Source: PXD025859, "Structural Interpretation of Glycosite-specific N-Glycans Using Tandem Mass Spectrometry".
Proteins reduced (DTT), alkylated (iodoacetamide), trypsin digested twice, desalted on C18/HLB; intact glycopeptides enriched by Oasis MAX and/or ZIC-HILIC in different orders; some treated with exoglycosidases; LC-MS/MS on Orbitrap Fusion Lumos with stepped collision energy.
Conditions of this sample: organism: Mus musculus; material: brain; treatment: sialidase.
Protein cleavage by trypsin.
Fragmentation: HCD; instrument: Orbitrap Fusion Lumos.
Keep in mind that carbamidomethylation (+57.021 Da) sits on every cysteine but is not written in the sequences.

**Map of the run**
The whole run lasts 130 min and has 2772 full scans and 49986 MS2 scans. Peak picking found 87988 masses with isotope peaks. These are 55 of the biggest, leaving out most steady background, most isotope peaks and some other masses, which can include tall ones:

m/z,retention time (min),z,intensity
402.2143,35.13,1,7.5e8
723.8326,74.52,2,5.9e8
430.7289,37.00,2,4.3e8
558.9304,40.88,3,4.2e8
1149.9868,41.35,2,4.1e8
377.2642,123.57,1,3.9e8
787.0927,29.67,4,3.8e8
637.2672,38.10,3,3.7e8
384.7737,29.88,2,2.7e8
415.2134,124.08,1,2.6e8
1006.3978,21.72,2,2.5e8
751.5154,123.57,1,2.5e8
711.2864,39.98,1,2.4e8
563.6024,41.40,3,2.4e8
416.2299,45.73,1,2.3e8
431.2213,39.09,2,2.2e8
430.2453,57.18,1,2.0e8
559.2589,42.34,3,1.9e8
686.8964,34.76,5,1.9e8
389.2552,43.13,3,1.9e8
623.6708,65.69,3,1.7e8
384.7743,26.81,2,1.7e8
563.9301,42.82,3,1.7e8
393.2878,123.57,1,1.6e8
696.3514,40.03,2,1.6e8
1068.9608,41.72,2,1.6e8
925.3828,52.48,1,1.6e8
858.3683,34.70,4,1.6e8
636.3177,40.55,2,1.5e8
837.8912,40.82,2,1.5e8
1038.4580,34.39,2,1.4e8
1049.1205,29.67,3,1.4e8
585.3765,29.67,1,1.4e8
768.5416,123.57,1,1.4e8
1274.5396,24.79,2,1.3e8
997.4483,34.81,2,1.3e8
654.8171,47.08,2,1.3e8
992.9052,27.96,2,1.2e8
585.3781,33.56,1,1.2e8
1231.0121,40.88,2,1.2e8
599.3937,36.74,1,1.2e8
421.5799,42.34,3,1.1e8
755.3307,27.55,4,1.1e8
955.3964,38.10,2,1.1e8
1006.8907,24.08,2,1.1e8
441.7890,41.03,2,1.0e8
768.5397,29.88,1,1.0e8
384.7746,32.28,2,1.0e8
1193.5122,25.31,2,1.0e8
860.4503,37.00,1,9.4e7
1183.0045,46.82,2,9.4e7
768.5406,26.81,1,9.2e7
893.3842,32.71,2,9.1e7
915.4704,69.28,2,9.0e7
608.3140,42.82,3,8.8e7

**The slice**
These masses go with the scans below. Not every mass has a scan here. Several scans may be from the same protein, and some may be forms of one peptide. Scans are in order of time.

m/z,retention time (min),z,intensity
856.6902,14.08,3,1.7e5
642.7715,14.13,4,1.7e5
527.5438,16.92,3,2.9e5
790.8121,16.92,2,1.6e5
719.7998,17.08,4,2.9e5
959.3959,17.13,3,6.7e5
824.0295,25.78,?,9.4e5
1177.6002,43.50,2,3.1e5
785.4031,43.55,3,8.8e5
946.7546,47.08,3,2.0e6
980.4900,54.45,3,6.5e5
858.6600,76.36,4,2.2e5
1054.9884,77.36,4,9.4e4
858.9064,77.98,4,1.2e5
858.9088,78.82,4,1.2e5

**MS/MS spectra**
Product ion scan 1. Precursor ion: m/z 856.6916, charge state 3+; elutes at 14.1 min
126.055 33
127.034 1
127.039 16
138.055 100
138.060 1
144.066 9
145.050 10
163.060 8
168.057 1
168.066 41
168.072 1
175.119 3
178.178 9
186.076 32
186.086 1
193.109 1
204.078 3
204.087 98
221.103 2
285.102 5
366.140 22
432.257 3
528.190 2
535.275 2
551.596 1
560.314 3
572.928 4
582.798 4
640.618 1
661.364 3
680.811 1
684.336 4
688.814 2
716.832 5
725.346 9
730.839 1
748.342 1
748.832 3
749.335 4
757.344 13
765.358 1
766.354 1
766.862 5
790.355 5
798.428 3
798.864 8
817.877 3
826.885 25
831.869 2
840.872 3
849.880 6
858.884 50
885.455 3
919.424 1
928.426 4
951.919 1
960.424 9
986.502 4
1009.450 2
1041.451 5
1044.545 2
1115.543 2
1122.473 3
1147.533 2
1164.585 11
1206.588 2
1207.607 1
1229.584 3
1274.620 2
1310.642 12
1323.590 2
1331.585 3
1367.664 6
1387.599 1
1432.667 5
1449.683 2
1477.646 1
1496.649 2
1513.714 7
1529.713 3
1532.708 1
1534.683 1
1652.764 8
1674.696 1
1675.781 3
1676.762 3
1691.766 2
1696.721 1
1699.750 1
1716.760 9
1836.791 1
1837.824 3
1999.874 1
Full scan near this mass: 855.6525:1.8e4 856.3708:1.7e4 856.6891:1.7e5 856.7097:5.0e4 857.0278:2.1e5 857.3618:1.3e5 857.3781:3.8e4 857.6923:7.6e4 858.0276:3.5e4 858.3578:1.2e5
Rank 1: HM[Oxidation]N[Glycan:HexNAc2Hex4]ETSHTQGSLR
P(correct): 0.90
Could also be: nothing close
Source protein: BDNF/NT-3 growth factors receptor (Ntrk2, P15209)
Marked peaks:
ion	m/z
oxonium HexNAc fragment	138.055
oxonium HexNAc fragment	144.066
oxonium HexNAc-2H2O	168.066
y1	175.119
oxonium HexNAc-H2O	186.076
internal QG	186.086
oxonium HexNAc	204.087
b2-CH4SO	221.103
b2	285.102
oxonium HexHexNAc	366.140
y4	432.257
oxonium Hex2HexNAc	528.190
y5	560.314
Y1³⁺	572.928
Y2³⁺	640.618
y6	661.364
y12²⁺	688.814
Y0²⁺	757.344
y7	798.428
Y1²⁺	858.884
y8	885.455
Y2²⁺	960.424
y9	986.502
Y3²⁺	1041.451
y10	1115.543
Y4²⁺	1122.473
y11	1229.584
Y1	1716.760

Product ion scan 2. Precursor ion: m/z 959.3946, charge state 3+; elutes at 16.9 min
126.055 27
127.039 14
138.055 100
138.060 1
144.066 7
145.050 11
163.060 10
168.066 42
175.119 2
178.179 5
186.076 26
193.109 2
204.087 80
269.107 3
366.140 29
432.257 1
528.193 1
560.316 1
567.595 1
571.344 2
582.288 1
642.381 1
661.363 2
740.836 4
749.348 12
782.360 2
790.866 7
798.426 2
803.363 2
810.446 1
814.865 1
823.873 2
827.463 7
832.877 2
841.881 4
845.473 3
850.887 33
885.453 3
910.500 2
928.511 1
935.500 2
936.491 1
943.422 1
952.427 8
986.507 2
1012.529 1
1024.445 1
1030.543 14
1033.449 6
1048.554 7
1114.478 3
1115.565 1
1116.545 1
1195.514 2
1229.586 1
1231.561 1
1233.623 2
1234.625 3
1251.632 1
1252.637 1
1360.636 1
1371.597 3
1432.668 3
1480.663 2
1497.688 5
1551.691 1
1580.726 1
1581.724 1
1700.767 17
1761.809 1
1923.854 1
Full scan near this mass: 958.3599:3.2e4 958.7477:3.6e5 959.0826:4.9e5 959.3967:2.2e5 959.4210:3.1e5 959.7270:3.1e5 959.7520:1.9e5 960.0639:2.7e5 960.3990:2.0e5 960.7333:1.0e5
Rank 1: HMN[Glycan:HexNAc2Hex6]ETSHTQGSLR
P(correct): 0.90
Could also be: nothing close
Source protein: BDNF/NT-3 growth factors receptor (Ntrk2, P15209)
Marked peaks:
ion	m/z
oxonium HexNAc fragment	138.055
oxonium HexNAc fragment	144.066
oxonium HexNAc-2H2O	168.066
y1	175.119
oxonium HexNAc-H2O	186.076
oxonium HexNAc	204.087
b2	269.107
oxonium HexHexNAc	366.140
y4	432.257
oxonium Hex2HexNAc	528.193
y5	560.316
Y1³⁺	567.595
y6	661.363
Y0²⁺	749.348
y7	798.426
Y1²⁺	850.887
y8	885.453
Y2²⁺	952.427
y9	986.507
Y3²⁺	1033.449
Y4²⁺	1114.478
y10	1115.565
Y5²⁺	1195.514
y11	1229.586
y12	1360.636
Y0	1497.688
Y1	1700.767

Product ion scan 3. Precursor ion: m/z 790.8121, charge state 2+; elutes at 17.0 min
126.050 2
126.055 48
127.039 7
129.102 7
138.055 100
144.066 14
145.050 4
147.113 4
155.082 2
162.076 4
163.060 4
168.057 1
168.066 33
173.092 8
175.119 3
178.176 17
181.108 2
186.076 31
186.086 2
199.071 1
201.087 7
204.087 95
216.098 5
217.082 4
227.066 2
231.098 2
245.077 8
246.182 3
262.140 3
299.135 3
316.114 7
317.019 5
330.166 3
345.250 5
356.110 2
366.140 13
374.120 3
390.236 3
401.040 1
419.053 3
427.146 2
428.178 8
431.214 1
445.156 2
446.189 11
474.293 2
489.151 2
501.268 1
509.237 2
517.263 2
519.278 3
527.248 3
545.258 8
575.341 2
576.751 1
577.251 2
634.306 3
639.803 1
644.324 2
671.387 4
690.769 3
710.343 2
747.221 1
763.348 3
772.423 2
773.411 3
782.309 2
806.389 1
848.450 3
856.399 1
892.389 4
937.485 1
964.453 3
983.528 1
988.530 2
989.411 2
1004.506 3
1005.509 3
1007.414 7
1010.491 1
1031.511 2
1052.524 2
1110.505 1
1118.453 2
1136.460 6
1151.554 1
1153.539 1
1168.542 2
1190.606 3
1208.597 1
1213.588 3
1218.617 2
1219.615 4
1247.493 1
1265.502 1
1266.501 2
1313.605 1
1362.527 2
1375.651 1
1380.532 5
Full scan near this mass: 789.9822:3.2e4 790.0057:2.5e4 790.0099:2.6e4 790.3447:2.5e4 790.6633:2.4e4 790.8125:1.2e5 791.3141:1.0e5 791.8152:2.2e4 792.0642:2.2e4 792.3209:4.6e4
Rank 1: AEDEEDEEDEKDK
P(correct): 0.90
Could also be: nothing close
Source protein: Nuclear migration protein nudC (Nudc, O35685)
Marked peaks:
ion	m/z
y1-H2O	129.102
y1	147.113
a2	173.092
b2	201.087
y2	262.140
b3	316.114
y3	390.236
b4-H2O	427.146
b4	445.156
y4-H2O	501.268
y4	519.278
y5	634.306
y11²⁺	690.769
y6	763.348
y7	892.389
y8-H2O	989.411
y8	1007.414
y9-H2O	1118.453
y9	1136.460
y10-H2O	1247.493
y10	1265.502
y11-H2O	1362.527
y11	1380.532

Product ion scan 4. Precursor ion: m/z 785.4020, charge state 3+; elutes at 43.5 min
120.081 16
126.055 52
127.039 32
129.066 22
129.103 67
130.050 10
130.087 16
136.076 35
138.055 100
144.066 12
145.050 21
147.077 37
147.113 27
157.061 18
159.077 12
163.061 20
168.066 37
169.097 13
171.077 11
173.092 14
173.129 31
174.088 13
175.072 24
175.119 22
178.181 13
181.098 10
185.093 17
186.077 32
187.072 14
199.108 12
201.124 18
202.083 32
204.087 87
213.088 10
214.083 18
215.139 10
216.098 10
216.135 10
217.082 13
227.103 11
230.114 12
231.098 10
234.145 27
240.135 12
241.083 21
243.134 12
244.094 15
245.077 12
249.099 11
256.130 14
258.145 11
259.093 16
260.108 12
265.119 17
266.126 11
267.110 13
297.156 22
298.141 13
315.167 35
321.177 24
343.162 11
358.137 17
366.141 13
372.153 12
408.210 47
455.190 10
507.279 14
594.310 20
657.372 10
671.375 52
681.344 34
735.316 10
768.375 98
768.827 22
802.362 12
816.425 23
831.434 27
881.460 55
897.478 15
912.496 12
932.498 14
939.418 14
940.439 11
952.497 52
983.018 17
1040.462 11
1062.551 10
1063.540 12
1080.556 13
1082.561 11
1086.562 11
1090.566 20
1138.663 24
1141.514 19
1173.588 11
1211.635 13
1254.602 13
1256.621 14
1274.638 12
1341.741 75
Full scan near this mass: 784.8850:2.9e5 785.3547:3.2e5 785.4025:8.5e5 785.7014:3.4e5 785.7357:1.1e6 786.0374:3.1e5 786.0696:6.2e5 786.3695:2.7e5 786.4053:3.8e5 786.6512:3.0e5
Rank 1: SSGGTTALRPSASTQALSSSVSSSK
P(correct): 0.99
Could also be: nothing close
Source protein: DNA damage-binding protein 1 (Ddb1, Q3U1J4)
Marked peaks:
ion	m/z
y1-H2O	129.103
y1-NH3	130.087
a2	147.077
y1	147.113
b2-H2O	157.061
b2	175.072
internal SGG	202.083
b3-H2O	214.083
internal GGT	216.098
y2-H2O	216.135
y2	234.145
internal PSA	256.130
y3	321.177
internal PSAS	343.162
b5-H2O	372.153
y4	408.210
y5	507.279
y6	594.310
y7	681.344
y8	768.375
b9	831.434
y9	881.460
y19²⁺	932.498
y10	952.497
y20²⁺	983.018
y11-H2O	1062.551
y11	1080.556
b12	1086.562
y23²⁺	1090.566
b13	1173.588
b14-H2O	1256.621
b14	1274.638

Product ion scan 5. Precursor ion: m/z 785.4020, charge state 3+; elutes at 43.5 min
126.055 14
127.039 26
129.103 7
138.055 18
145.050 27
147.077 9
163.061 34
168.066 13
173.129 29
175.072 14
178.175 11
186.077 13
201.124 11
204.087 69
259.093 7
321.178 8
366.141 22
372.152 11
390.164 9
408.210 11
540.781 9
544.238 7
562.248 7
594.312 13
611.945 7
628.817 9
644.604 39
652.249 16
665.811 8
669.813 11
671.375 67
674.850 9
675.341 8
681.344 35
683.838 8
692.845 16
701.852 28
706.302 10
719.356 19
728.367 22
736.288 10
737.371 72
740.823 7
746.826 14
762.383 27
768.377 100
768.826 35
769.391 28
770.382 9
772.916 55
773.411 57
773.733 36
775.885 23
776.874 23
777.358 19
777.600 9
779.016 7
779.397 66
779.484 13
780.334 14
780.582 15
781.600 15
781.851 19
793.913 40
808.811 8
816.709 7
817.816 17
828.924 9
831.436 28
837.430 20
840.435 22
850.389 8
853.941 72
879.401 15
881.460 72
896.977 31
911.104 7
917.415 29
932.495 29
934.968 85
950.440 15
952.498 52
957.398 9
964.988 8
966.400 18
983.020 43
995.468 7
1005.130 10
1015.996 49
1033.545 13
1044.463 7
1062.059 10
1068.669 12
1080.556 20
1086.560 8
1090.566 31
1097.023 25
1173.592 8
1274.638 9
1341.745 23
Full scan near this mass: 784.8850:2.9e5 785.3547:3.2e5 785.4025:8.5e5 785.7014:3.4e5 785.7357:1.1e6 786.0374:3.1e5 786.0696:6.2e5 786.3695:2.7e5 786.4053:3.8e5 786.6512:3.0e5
The same precursor as scan 4 and at about the same time. The peaks in common include scan 4's y7, y8, y9, y10, y11, y19²⁺, y20²⁺ and y23²⁺.
Rank 1: SSGGTTALRPSASTQALSSSVSSSK
P(correct): 0.99
Could also be: nothing close
Source protein: DNA damage-binding protein 1 (Ddb1, Q3U1J4)
Marked peaks:
ion	m/z
y1-H2O	129.103
a2	147.077
internal LS-CO	173.129
b2	175.072
internal LS	201.124
y3	321.178
b5-H2O	372.152
b5	390.164
y4	408.210
y11²⁺	540.781
b7-H2O	544.238
b7	562.248
y6	594.312
b14-H2O²⁺	628.817
y7	681.344
b15-H2O²⁺	692.845
b15²⁺	701.852
b16-H2O²⁺	728.367
b16²⁺	737.371
y16²⁺	762.383
y8	768.377
parent-H2O³⁺	779.397
b17²⁺	793.913
b18-NH3²⁺	828.924
b9	831.436
b18²⁺	837.430
y17²⁺	840.435
y9	881.460
y18²⁺	896.977
y19²⁺	932.495
y10	952.498
b21-H2O²⁺	964.988
y20²⁺	983.020
y21²⁺	1033.545
y22²⁺	1062.059
y11	1080.556
b12	1086.560
y23²⁺	1090.566
b13	1173.592
b14	1274.638

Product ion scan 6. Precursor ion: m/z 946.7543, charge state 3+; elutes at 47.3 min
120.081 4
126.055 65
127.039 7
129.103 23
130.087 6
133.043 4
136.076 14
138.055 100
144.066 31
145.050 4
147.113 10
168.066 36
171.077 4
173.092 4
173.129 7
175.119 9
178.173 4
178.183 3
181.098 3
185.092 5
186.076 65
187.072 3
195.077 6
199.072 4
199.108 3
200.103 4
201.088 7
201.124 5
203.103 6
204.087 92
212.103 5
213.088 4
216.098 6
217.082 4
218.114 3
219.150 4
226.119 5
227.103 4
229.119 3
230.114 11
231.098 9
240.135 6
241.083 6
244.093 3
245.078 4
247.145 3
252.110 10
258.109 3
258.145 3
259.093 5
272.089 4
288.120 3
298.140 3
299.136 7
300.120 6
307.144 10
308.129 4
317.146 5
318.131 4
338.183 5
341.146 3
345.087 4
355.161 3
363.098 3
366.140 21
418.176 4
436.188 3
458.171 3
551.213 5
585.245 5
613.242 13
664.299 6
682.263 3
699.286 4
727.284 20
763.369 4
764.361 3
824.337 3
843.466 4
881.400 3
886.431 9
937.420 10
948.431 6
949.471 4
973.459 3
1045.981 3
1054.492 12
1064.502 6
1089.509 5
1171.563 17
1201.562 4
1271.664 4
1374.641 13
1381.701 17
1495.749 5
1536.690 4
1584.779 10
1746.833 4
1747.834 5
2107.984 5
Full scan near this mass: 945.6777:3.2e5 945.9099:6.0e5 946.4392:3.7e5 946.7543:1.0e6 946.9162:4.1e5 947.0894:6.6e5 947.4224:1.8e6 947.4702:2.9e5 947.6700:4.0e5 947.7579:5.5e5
Rank 1: DCSIHNPLPTSPPTGETER and O-linked sugar of composition HexNAc2Hex2 (+730.264 Da), position not fixed by the fragments
P(correct): 0.90
Could also be: nothing close
Source protein: Disintegrin and metalloproteinase domain-containing protein 11 (Adam11, Q9R1V4)
Marked peaks:
ion	m/z
imm. C(cam)	133.043
oxonium HexNAc fragment	138.055
oxonium HexNAc fragment	144.066
oxonium HexNAc-2H2O	168.066
internal SI-CO	173.129
y1	175.119
internal PT-H2O	181.098
internal SP	185.092
oxonium HexNAc-H2O	186.076
internal GE	187.072
internal PT	199.108
internal SI	201.124
internal ET-CO	203.103
oxonium HexNAc	204.087
internal NP	212.103
internal ET-H2O	213.088
internal ET	231.098
internal HN	252.110
internal TGE	288.120
internal SIH	338.183
b3-H2O	345.087
b3	363.098
oxonium HexHexNAc	366.140
b4-H2O	458.171
a5	585.245
b5	613.242
a6	699.286
b6	727.284
b7	824.337
y8	886.431
b8	937.420
y9	973.459
Y0²⁺	1054.492
y11	1171.563
y13	1381.701
y14	1495.749
Y0	2107.984

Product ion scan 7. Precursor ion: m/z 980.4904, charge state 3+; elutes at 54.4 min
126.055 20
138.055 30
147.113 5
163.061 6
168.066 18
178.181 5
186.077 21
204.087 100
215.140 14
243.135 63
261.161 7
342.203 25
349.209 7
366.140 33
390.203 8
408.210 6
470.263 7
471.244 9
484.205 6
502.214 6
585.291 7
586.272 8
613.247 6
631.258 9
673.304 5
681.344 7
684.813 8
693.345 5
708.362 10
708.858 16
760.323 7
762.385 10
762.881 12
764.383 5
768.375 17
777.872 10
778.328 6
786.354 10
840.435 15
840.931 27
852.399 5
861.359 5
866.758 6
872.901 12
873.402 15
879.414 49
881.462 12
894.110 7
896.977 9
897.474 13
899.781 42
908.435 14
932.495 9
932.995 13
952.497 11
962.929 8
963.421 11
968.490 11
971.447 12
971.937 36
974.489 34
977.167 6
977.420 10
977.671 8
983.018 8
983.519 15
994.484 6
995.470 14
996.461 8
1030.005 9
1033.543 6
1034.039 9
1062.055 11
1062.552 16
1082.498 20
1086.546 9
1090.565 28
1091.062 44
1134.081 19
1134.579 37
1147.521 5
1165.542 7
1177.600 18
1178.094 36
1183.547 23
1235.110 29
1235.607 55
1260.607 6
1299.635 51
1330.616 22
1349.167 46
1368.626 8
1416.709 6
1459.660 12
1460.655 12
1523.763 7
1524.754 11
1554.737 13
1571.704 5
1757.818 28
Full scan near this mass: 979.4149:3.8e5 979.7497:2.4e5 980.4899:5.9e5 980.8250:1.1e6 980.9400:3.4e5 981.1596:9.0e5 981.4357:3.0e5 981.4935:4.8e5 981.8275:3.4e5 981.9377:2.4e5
Relative to scan 4, the neutral mass is about 585.27 Da heavier. Shared peaks include that scan's y4, y7, y8, y9, y10, y19²⁺, y20²⁺ and y23²⁺. Shifted by that mass: scan 4's b9 to 1416.709 (b14 here).
Rank 1: IEVQ[Deamidated]DSSGGTTALRPSASTQALSSSVSSSK
P(correct): 0.85
Could also be: anything else - 0.15
Source protein: DNA damage-binding protein 1 (Ddb1, Q3U1J4)
Marked peaks:
ion	m/z
y1	147.113
a2	215.140
b2	243.135
b3	342.203
y4-H2O	390.203
y4	408.210
b4	471.244
b5	586.272
b6	673.304
y7	681.344
b14²⁺	708.858
y16²⁺	762.385
y16²⁺ M+1	762.881
y8	768.375
y17²⁺	840.435
y17²⁺ M+1	840.931
y27³⁺	866.758
y9	881.462
y18²⁺	896.977
y18²⁺ M+1	897.474
y28³⁺	899.781
y19²⁺	932.495
y19²⁺ M+1	932.995
y10	952.497
parent-H2O³⁺	974.489
y20²⁺	983.018
y20²⁺ M+1	983.519
b20²⁺	994.484
b21²⁺	1030.005
y21²⁺	1033.543
y21²⁺ M+1	1034.039
y22²⁺	1062.055
y11-H2O	1062.552
b22²⁺	1086.546
y23²⁺	1090.565
y23²⁺ M+1	1091.062
y24²⁺	1134.081
y24²⁺ M+1	1134.579
b12	1147.521
y25²⁺	1177.600
y25²⁺ M+1	1178.094
y26²⁺	1235.110
y26²⁺ M+1	1235.607
b13	1260.607
y27²⁺	1299.635
y28²⁺	1349.167
b14	1416.709
y16	1523.763
y16 M+1	1524.754

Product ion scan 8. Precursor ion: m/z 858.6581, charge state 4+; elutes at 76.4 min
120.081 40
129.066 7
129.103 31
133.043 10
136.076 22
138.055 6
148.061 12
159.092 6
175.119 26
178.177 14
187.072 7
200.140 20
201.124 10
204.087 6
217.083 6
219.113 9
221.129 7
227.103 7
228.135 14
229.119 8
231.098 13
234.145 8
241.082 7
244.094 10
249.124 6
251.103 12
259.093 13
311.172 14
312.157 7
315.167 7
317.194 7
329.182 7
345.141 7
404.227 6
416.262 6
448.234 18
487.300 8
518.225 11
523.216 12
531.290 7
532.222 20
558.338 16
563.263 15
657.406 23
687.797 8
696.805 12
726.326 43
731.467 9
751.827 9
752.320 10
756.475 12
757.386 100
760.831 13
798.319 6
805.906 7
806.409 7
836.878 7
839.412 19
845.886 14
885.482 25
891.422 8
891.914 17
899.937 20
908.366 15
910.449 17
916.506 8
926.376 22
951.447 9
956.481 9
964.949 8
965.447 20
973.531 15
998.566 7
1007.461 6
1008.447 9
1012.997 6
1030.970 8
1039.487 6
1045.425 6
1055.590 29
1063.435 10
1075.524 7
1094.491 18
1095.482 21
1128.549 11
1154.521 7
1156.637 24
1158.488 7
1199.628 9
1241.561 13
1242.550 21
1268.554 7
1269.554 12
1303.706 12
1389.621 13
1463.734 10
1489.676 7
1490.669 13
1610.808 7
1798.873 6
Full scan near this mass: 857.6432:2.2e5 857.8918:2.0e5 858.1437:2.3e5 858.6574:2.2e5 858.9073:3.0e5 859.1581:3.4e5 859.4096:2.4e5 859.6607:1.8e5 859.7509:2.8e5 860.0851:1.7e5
Rank 1: EGSSHNWQHITDQIGMFCFTGLKPEQVER
P(correct): 0.99
Could also be: nothing close
Source protein: Aspartate aminotransferase, mitochondrial (Got2, P05202)
Marked peaks:
ion	m/z
imm. F	120.081
imm. C(cam)	133.043
imm. W	159.092
y1	175.119
b2	187.072
internal QV-CO	200.140
internal VE-CO	201.124
internal TD	217.083
internal FT-CO	221.129
internal PE	227.103
internal QV	228.135
internal VE	229.119
internal DQ	244.094
internal FT	249.124
internal TDQ	345.141
b9-H2O²⁺	523.216
y4	531.290
b9²⁺	532.222
b12-H2O²⁺	687.797
b12²⁺	696.805
b13-H2O²⁺	751.827
b13-NH3²⁺	752.320
y6	757.386
b13²⁺	760.831
b7	798.319
y13²⁺	805.906
y13²⁺ M+1	806.409
b15-H2O²⁺	836.878
b15²⁺	845.886
y7	885.482
y15-NH3²⁺	891.422
y15²⁺	899.937
b8-H2O	908.366
b8	926.376
y16²⁺	956.481
y8	998.566
b9-H2O	1045.425
y9	1055.590
b9	1063.435
y19²⁺	1128.549
y10	1156.637
y11	1303.706
y12	1463.734
y13	1610.808
y15	1798.873

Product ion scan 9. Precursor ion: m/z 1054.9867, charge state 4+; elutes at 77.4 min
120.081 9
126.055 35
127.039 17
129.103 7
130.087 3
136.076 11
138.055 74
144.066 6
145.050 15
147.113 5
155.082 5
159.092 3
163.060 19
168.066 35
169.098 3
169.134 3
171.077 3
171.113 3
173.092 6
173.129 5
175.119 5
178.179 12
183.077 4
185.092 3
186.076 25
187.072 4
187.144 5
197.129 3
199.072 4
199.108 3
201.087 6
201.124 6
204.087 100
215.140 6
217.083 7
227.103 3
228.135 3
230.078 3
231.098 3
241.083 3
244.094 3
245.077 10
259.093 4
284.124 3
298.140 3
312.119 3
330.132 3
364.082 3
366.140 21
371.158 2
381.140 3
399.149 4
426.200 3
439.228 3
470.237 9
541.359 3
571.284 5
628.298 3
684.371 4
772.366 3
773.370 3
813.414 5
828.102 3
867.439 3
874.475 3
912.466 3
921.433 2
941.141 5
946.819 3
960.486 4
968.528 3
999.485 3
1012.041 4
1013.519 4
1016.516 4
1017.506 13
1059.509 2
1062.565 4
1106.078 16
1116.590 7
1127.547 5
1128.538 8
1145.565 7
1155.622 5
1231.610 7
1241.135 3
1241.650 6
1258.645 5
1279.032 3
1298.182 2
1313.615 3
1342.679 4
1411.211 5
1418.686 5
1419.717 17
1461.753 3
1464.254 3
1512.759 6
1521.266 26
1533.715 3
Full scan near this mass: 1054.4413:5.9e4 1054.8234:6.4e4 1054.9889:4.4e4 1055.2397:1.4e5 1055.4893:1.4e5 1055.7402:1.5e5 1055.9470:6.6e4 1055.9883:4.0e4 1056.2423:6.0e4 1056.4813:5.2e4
Rank 1: DEIGN[Glycan:HexNAc2Hex6]VSTSHLLILDDSVEMEIRPR
P(correct): 0.90
Could also be: nothing close
Source protein: Dolichyl-diphosphooligosaccharide--protein glycosyltransferase subunit 1 (Rpn1, Q91YQ5)
Marked peaks:
ion	m/z
oxonium HexNAc fragment	138.055
oxonium HexNAc fragment	144.066
oxonium HexNAc-2H2O	168.066
internal IG	171.113
y1	175.119
oxonium HexNAc-H2O	186.076
oxonium HexNAc	204.087
a2	217.083
b2	245.077
oxonium HexHexNAc	366.140
y4	541.359
b6	628.298
y7-H2O	912.466
Y0³⁺	946.819
y16²⁺	968.528
y17²⁺	1012.041
y18²⁺	1062.565
y19²⁺	1106.078
y9	1116.590
y20²⁺	1155.622
y10	1231.610
y22²⁺	1241.135
Y0²⁺	1419.717
Y1²⁺	1521.266

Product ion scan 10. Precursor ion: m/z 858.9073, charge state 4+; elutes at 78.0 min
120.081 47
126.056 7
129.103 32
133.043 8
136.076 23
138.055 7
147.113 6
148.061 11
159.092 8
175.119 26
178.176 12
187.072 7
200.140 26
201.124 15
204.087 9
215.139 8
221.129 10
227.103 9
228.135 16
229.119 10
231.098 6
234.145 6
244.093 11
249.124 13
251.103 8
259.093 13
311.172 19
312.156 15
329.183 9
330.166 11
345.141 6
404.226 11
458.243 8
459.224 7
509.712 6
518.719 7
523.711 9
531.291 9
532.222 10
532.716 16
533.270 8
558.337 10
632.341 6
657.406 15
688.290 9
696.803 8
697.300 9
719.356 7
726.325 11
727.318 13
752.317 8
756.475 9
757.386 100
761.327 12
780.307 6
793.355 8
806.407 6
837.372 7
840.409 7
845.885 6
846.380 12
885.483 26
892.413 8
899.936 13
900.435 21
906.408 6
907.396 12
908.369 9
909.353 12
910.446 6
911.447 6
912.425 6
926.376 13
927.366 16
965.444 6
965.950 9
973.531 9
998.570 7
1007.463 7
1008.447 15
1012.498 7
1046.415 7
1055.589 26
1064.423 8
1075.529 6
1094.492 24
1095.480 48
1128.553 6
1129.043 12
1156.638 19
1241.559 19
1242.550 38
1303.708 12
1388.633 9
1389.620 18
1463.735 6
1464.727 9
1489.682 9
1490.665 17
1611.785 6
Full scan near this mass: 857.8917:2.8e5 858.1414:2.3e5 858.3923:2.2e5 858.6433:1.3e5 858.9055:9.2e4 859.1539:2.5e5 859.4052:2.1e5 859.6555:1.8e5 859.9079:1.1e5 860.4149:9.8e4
Rank 1: EGSSHNWQHITDQIGMFCFTGLKPEQVER as its M+1 isotope
P(correct): 0.60
Could also be: EGSSHNWQ[Deamidated]HITDQIGMFCFTGLKPEQVER - 0.20; EGSSHNWQHITDQ[Deamidated]IGMFCFTGLKPEQVER - 0.05; anything else - 0.15
Source protein: Aspartate aminotransferase, mitochondrial (Got2, P05202)
Marked peaks for the first candidate:
ion	m/z
imm. F	120.081
imm. C(cam)	133.043
imm. W	159.092
y1	175.119
b2	187.072
internal ITD-H2O	312.156
internal ITD	330.166
internal TDQ	345.141
b9-NH3²⁺	523.711
y4	531.291
b9²⁺	532.222
b12-NH3²⁺	688.290
b12²⁺	696.803
b12²⁺ M+1	697.300
b13-NH3²⁺	752.317
y6	757.386
b7-H2O	780.307
b15-NH3²⁺	837.372
b15²⁺	845.885
b15²⁺ M+1	846.380
y7	885.483
b23³⁺	892.413
y15²⁺	899.936
y15²⁺ M+1	900.435
b8-H2O	908.369
b8-NH3	909.353
b8	926.376
y8	998.570
b9-NH3	1046.415
y9	1055.589
y19²⁺	1128.553
y10	1156.638
y11	1303.708
y12	1463.735
y12 M+1	1464.727

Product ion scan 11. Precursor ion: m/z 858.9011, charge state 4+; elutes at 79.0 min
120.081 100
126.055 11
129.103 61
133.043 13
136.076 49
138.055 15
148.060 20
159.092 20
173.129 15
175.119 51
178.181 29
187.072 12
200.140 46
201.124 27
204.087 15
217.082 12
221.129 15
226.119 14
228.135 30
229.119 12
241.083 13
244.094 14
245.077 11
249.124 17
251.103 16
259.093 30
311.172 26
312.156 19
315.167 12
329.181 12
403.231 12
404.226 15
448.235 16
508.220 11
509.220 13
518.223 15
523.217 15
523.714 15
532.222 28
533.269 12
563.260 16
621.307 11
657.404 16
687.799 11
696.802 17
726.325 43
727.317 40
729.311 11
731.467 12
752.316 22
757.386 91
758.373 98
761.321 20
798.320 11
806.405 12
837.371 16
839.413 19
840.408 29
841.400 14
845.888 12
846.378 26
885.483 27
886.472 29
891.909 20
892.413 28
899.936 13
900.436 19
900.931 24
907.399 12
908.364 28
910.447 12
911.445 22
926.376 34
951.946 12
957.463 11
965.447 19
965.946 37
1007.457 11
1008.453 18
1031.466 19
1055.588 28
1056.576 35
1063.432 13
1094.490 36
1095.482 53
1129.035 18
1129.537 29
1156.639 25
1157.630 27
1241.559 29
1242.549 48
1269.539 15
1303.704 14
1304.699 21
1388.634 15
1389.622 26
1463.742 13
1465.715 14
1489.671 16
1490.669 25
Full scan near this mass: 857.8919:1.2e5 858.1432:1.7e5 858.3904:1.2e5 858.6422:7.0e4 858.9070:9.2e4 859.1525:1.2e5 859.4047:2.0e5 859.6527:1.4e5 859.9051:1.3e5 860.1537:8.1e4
Against scan 8, the neutral mass is about 0.97 Da heavier. Shared peaks include that scan's y1, y6, y7, y9, y10, y11, y12 and y15²⁺. Moved by the same mass, divided by the ion's charge: that scan's b13²⁺ to 761.321, b15²⁺ to 846.378, y19²⁺ to 1129.035.
Rank 1: EGSSHNWQHITDQ[Deamidated]IGMFCFTGLKPEQVER
P(correct): 0.95
Could also be: nothing close
Source protein: Aspartate aminotransferase, mitochondrial (Got2, P05202)
Marked peaks:
ion	m/z
imm. F	120.081
imm. C(cam)	133.043
imm. W	159.092
y1	175.119
b2	187.072
y3	403.231
b9-H2O²⁺	523.217
b9-NH3²⁺	523.714
b9²⁺	532.222
b12-H2O²⁺	687.799
b12²⁺	696.802
b13-H2O²⁺	752.316
y6	757.386
b13²⁺	761.321
b7	798.320
b15-H2O²⁺	837.371
b15²⁺	846.378
y7	885.483
y15²⁺	899.936
y15²⁺ M+1	900.436
y15²⁺ M+2	900.931
b8-H2O	908.364
b8	926.376
y9	1055.588
b9	1063.432
y19²⁺	1129.035
y19²⁺ M+1	1129.537
y10	1156.639
y11	1303.704
y11 M+1	1304.699
y12	1463.742

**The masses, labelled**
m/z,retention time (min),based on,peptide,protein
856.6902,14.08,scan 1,HM[Oxidation]N[Glycan:HexNAc2Hex4]ETSHTQGSLR,Ntrk2
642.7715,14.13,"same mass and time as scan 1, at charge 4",HM[Oxidation]N[Glycan:HexNAc2Hex4]ETSHTQGSLR,Ntrk2
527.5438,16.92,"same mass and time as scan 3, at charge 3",AEDEEDEEDEKDK,Nudc
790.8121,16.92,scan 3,AEDEEDEEDEKDK,Nudc
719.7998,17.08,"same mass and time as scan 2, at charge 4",HMN[Glycan:HexNAc2Hex6]ETSHTQGSLR,Ntrk2
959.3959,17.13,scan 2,HMN[Glycan:HexNAc2Hex6]ETSHTQGSLR,Ntrk2
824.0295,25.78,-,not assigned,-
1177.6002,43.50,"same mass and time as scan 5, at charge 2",SSGGTTALRPSASTQALSSSVSSSK,Ddb1
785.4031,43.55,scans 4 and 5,SSGGTTALRPSASTQALSSSVSSSK,Ddb1
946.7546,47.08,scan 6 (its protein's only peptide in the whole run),DCSIHNPLPTSPPTGETER with O-linked sugar of composition HexNAc2Hex2 (+730.264 Da) (unlocalised),Adam11 (rests on one peptide)
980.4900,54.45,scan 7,IEVQ[Deamidated]DSSGGTTALRPSASTQALSSSVSSSK,Ddb1
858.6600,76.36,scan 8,EGSSHNWQHITDQIGMFCFTGLKPEQVER,Got2
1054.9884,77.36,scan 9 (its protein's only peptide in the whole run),DEIGN[Glycan:HexNAc2Hex6]VSTSHLLILDDSVEMEIRPR,Rpn1 (rests on one peptide)
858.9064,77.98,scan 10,EGSSHNWQHITDQIGMFCFTGLKPEQVER as its M+1 isotope (modification uncertain),Got2
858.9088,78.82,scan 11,EGSSHNWQHITDQ[Deamidated]IGMFCFTGLKPEQVER,Got2

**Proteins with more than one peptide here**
- Scans 4, 5 and 7: 2 peptides of DNA damage-binding protein 1 (Ddb1, Q3U1J4). These scans cover residues 740-769 of its 1140 residues.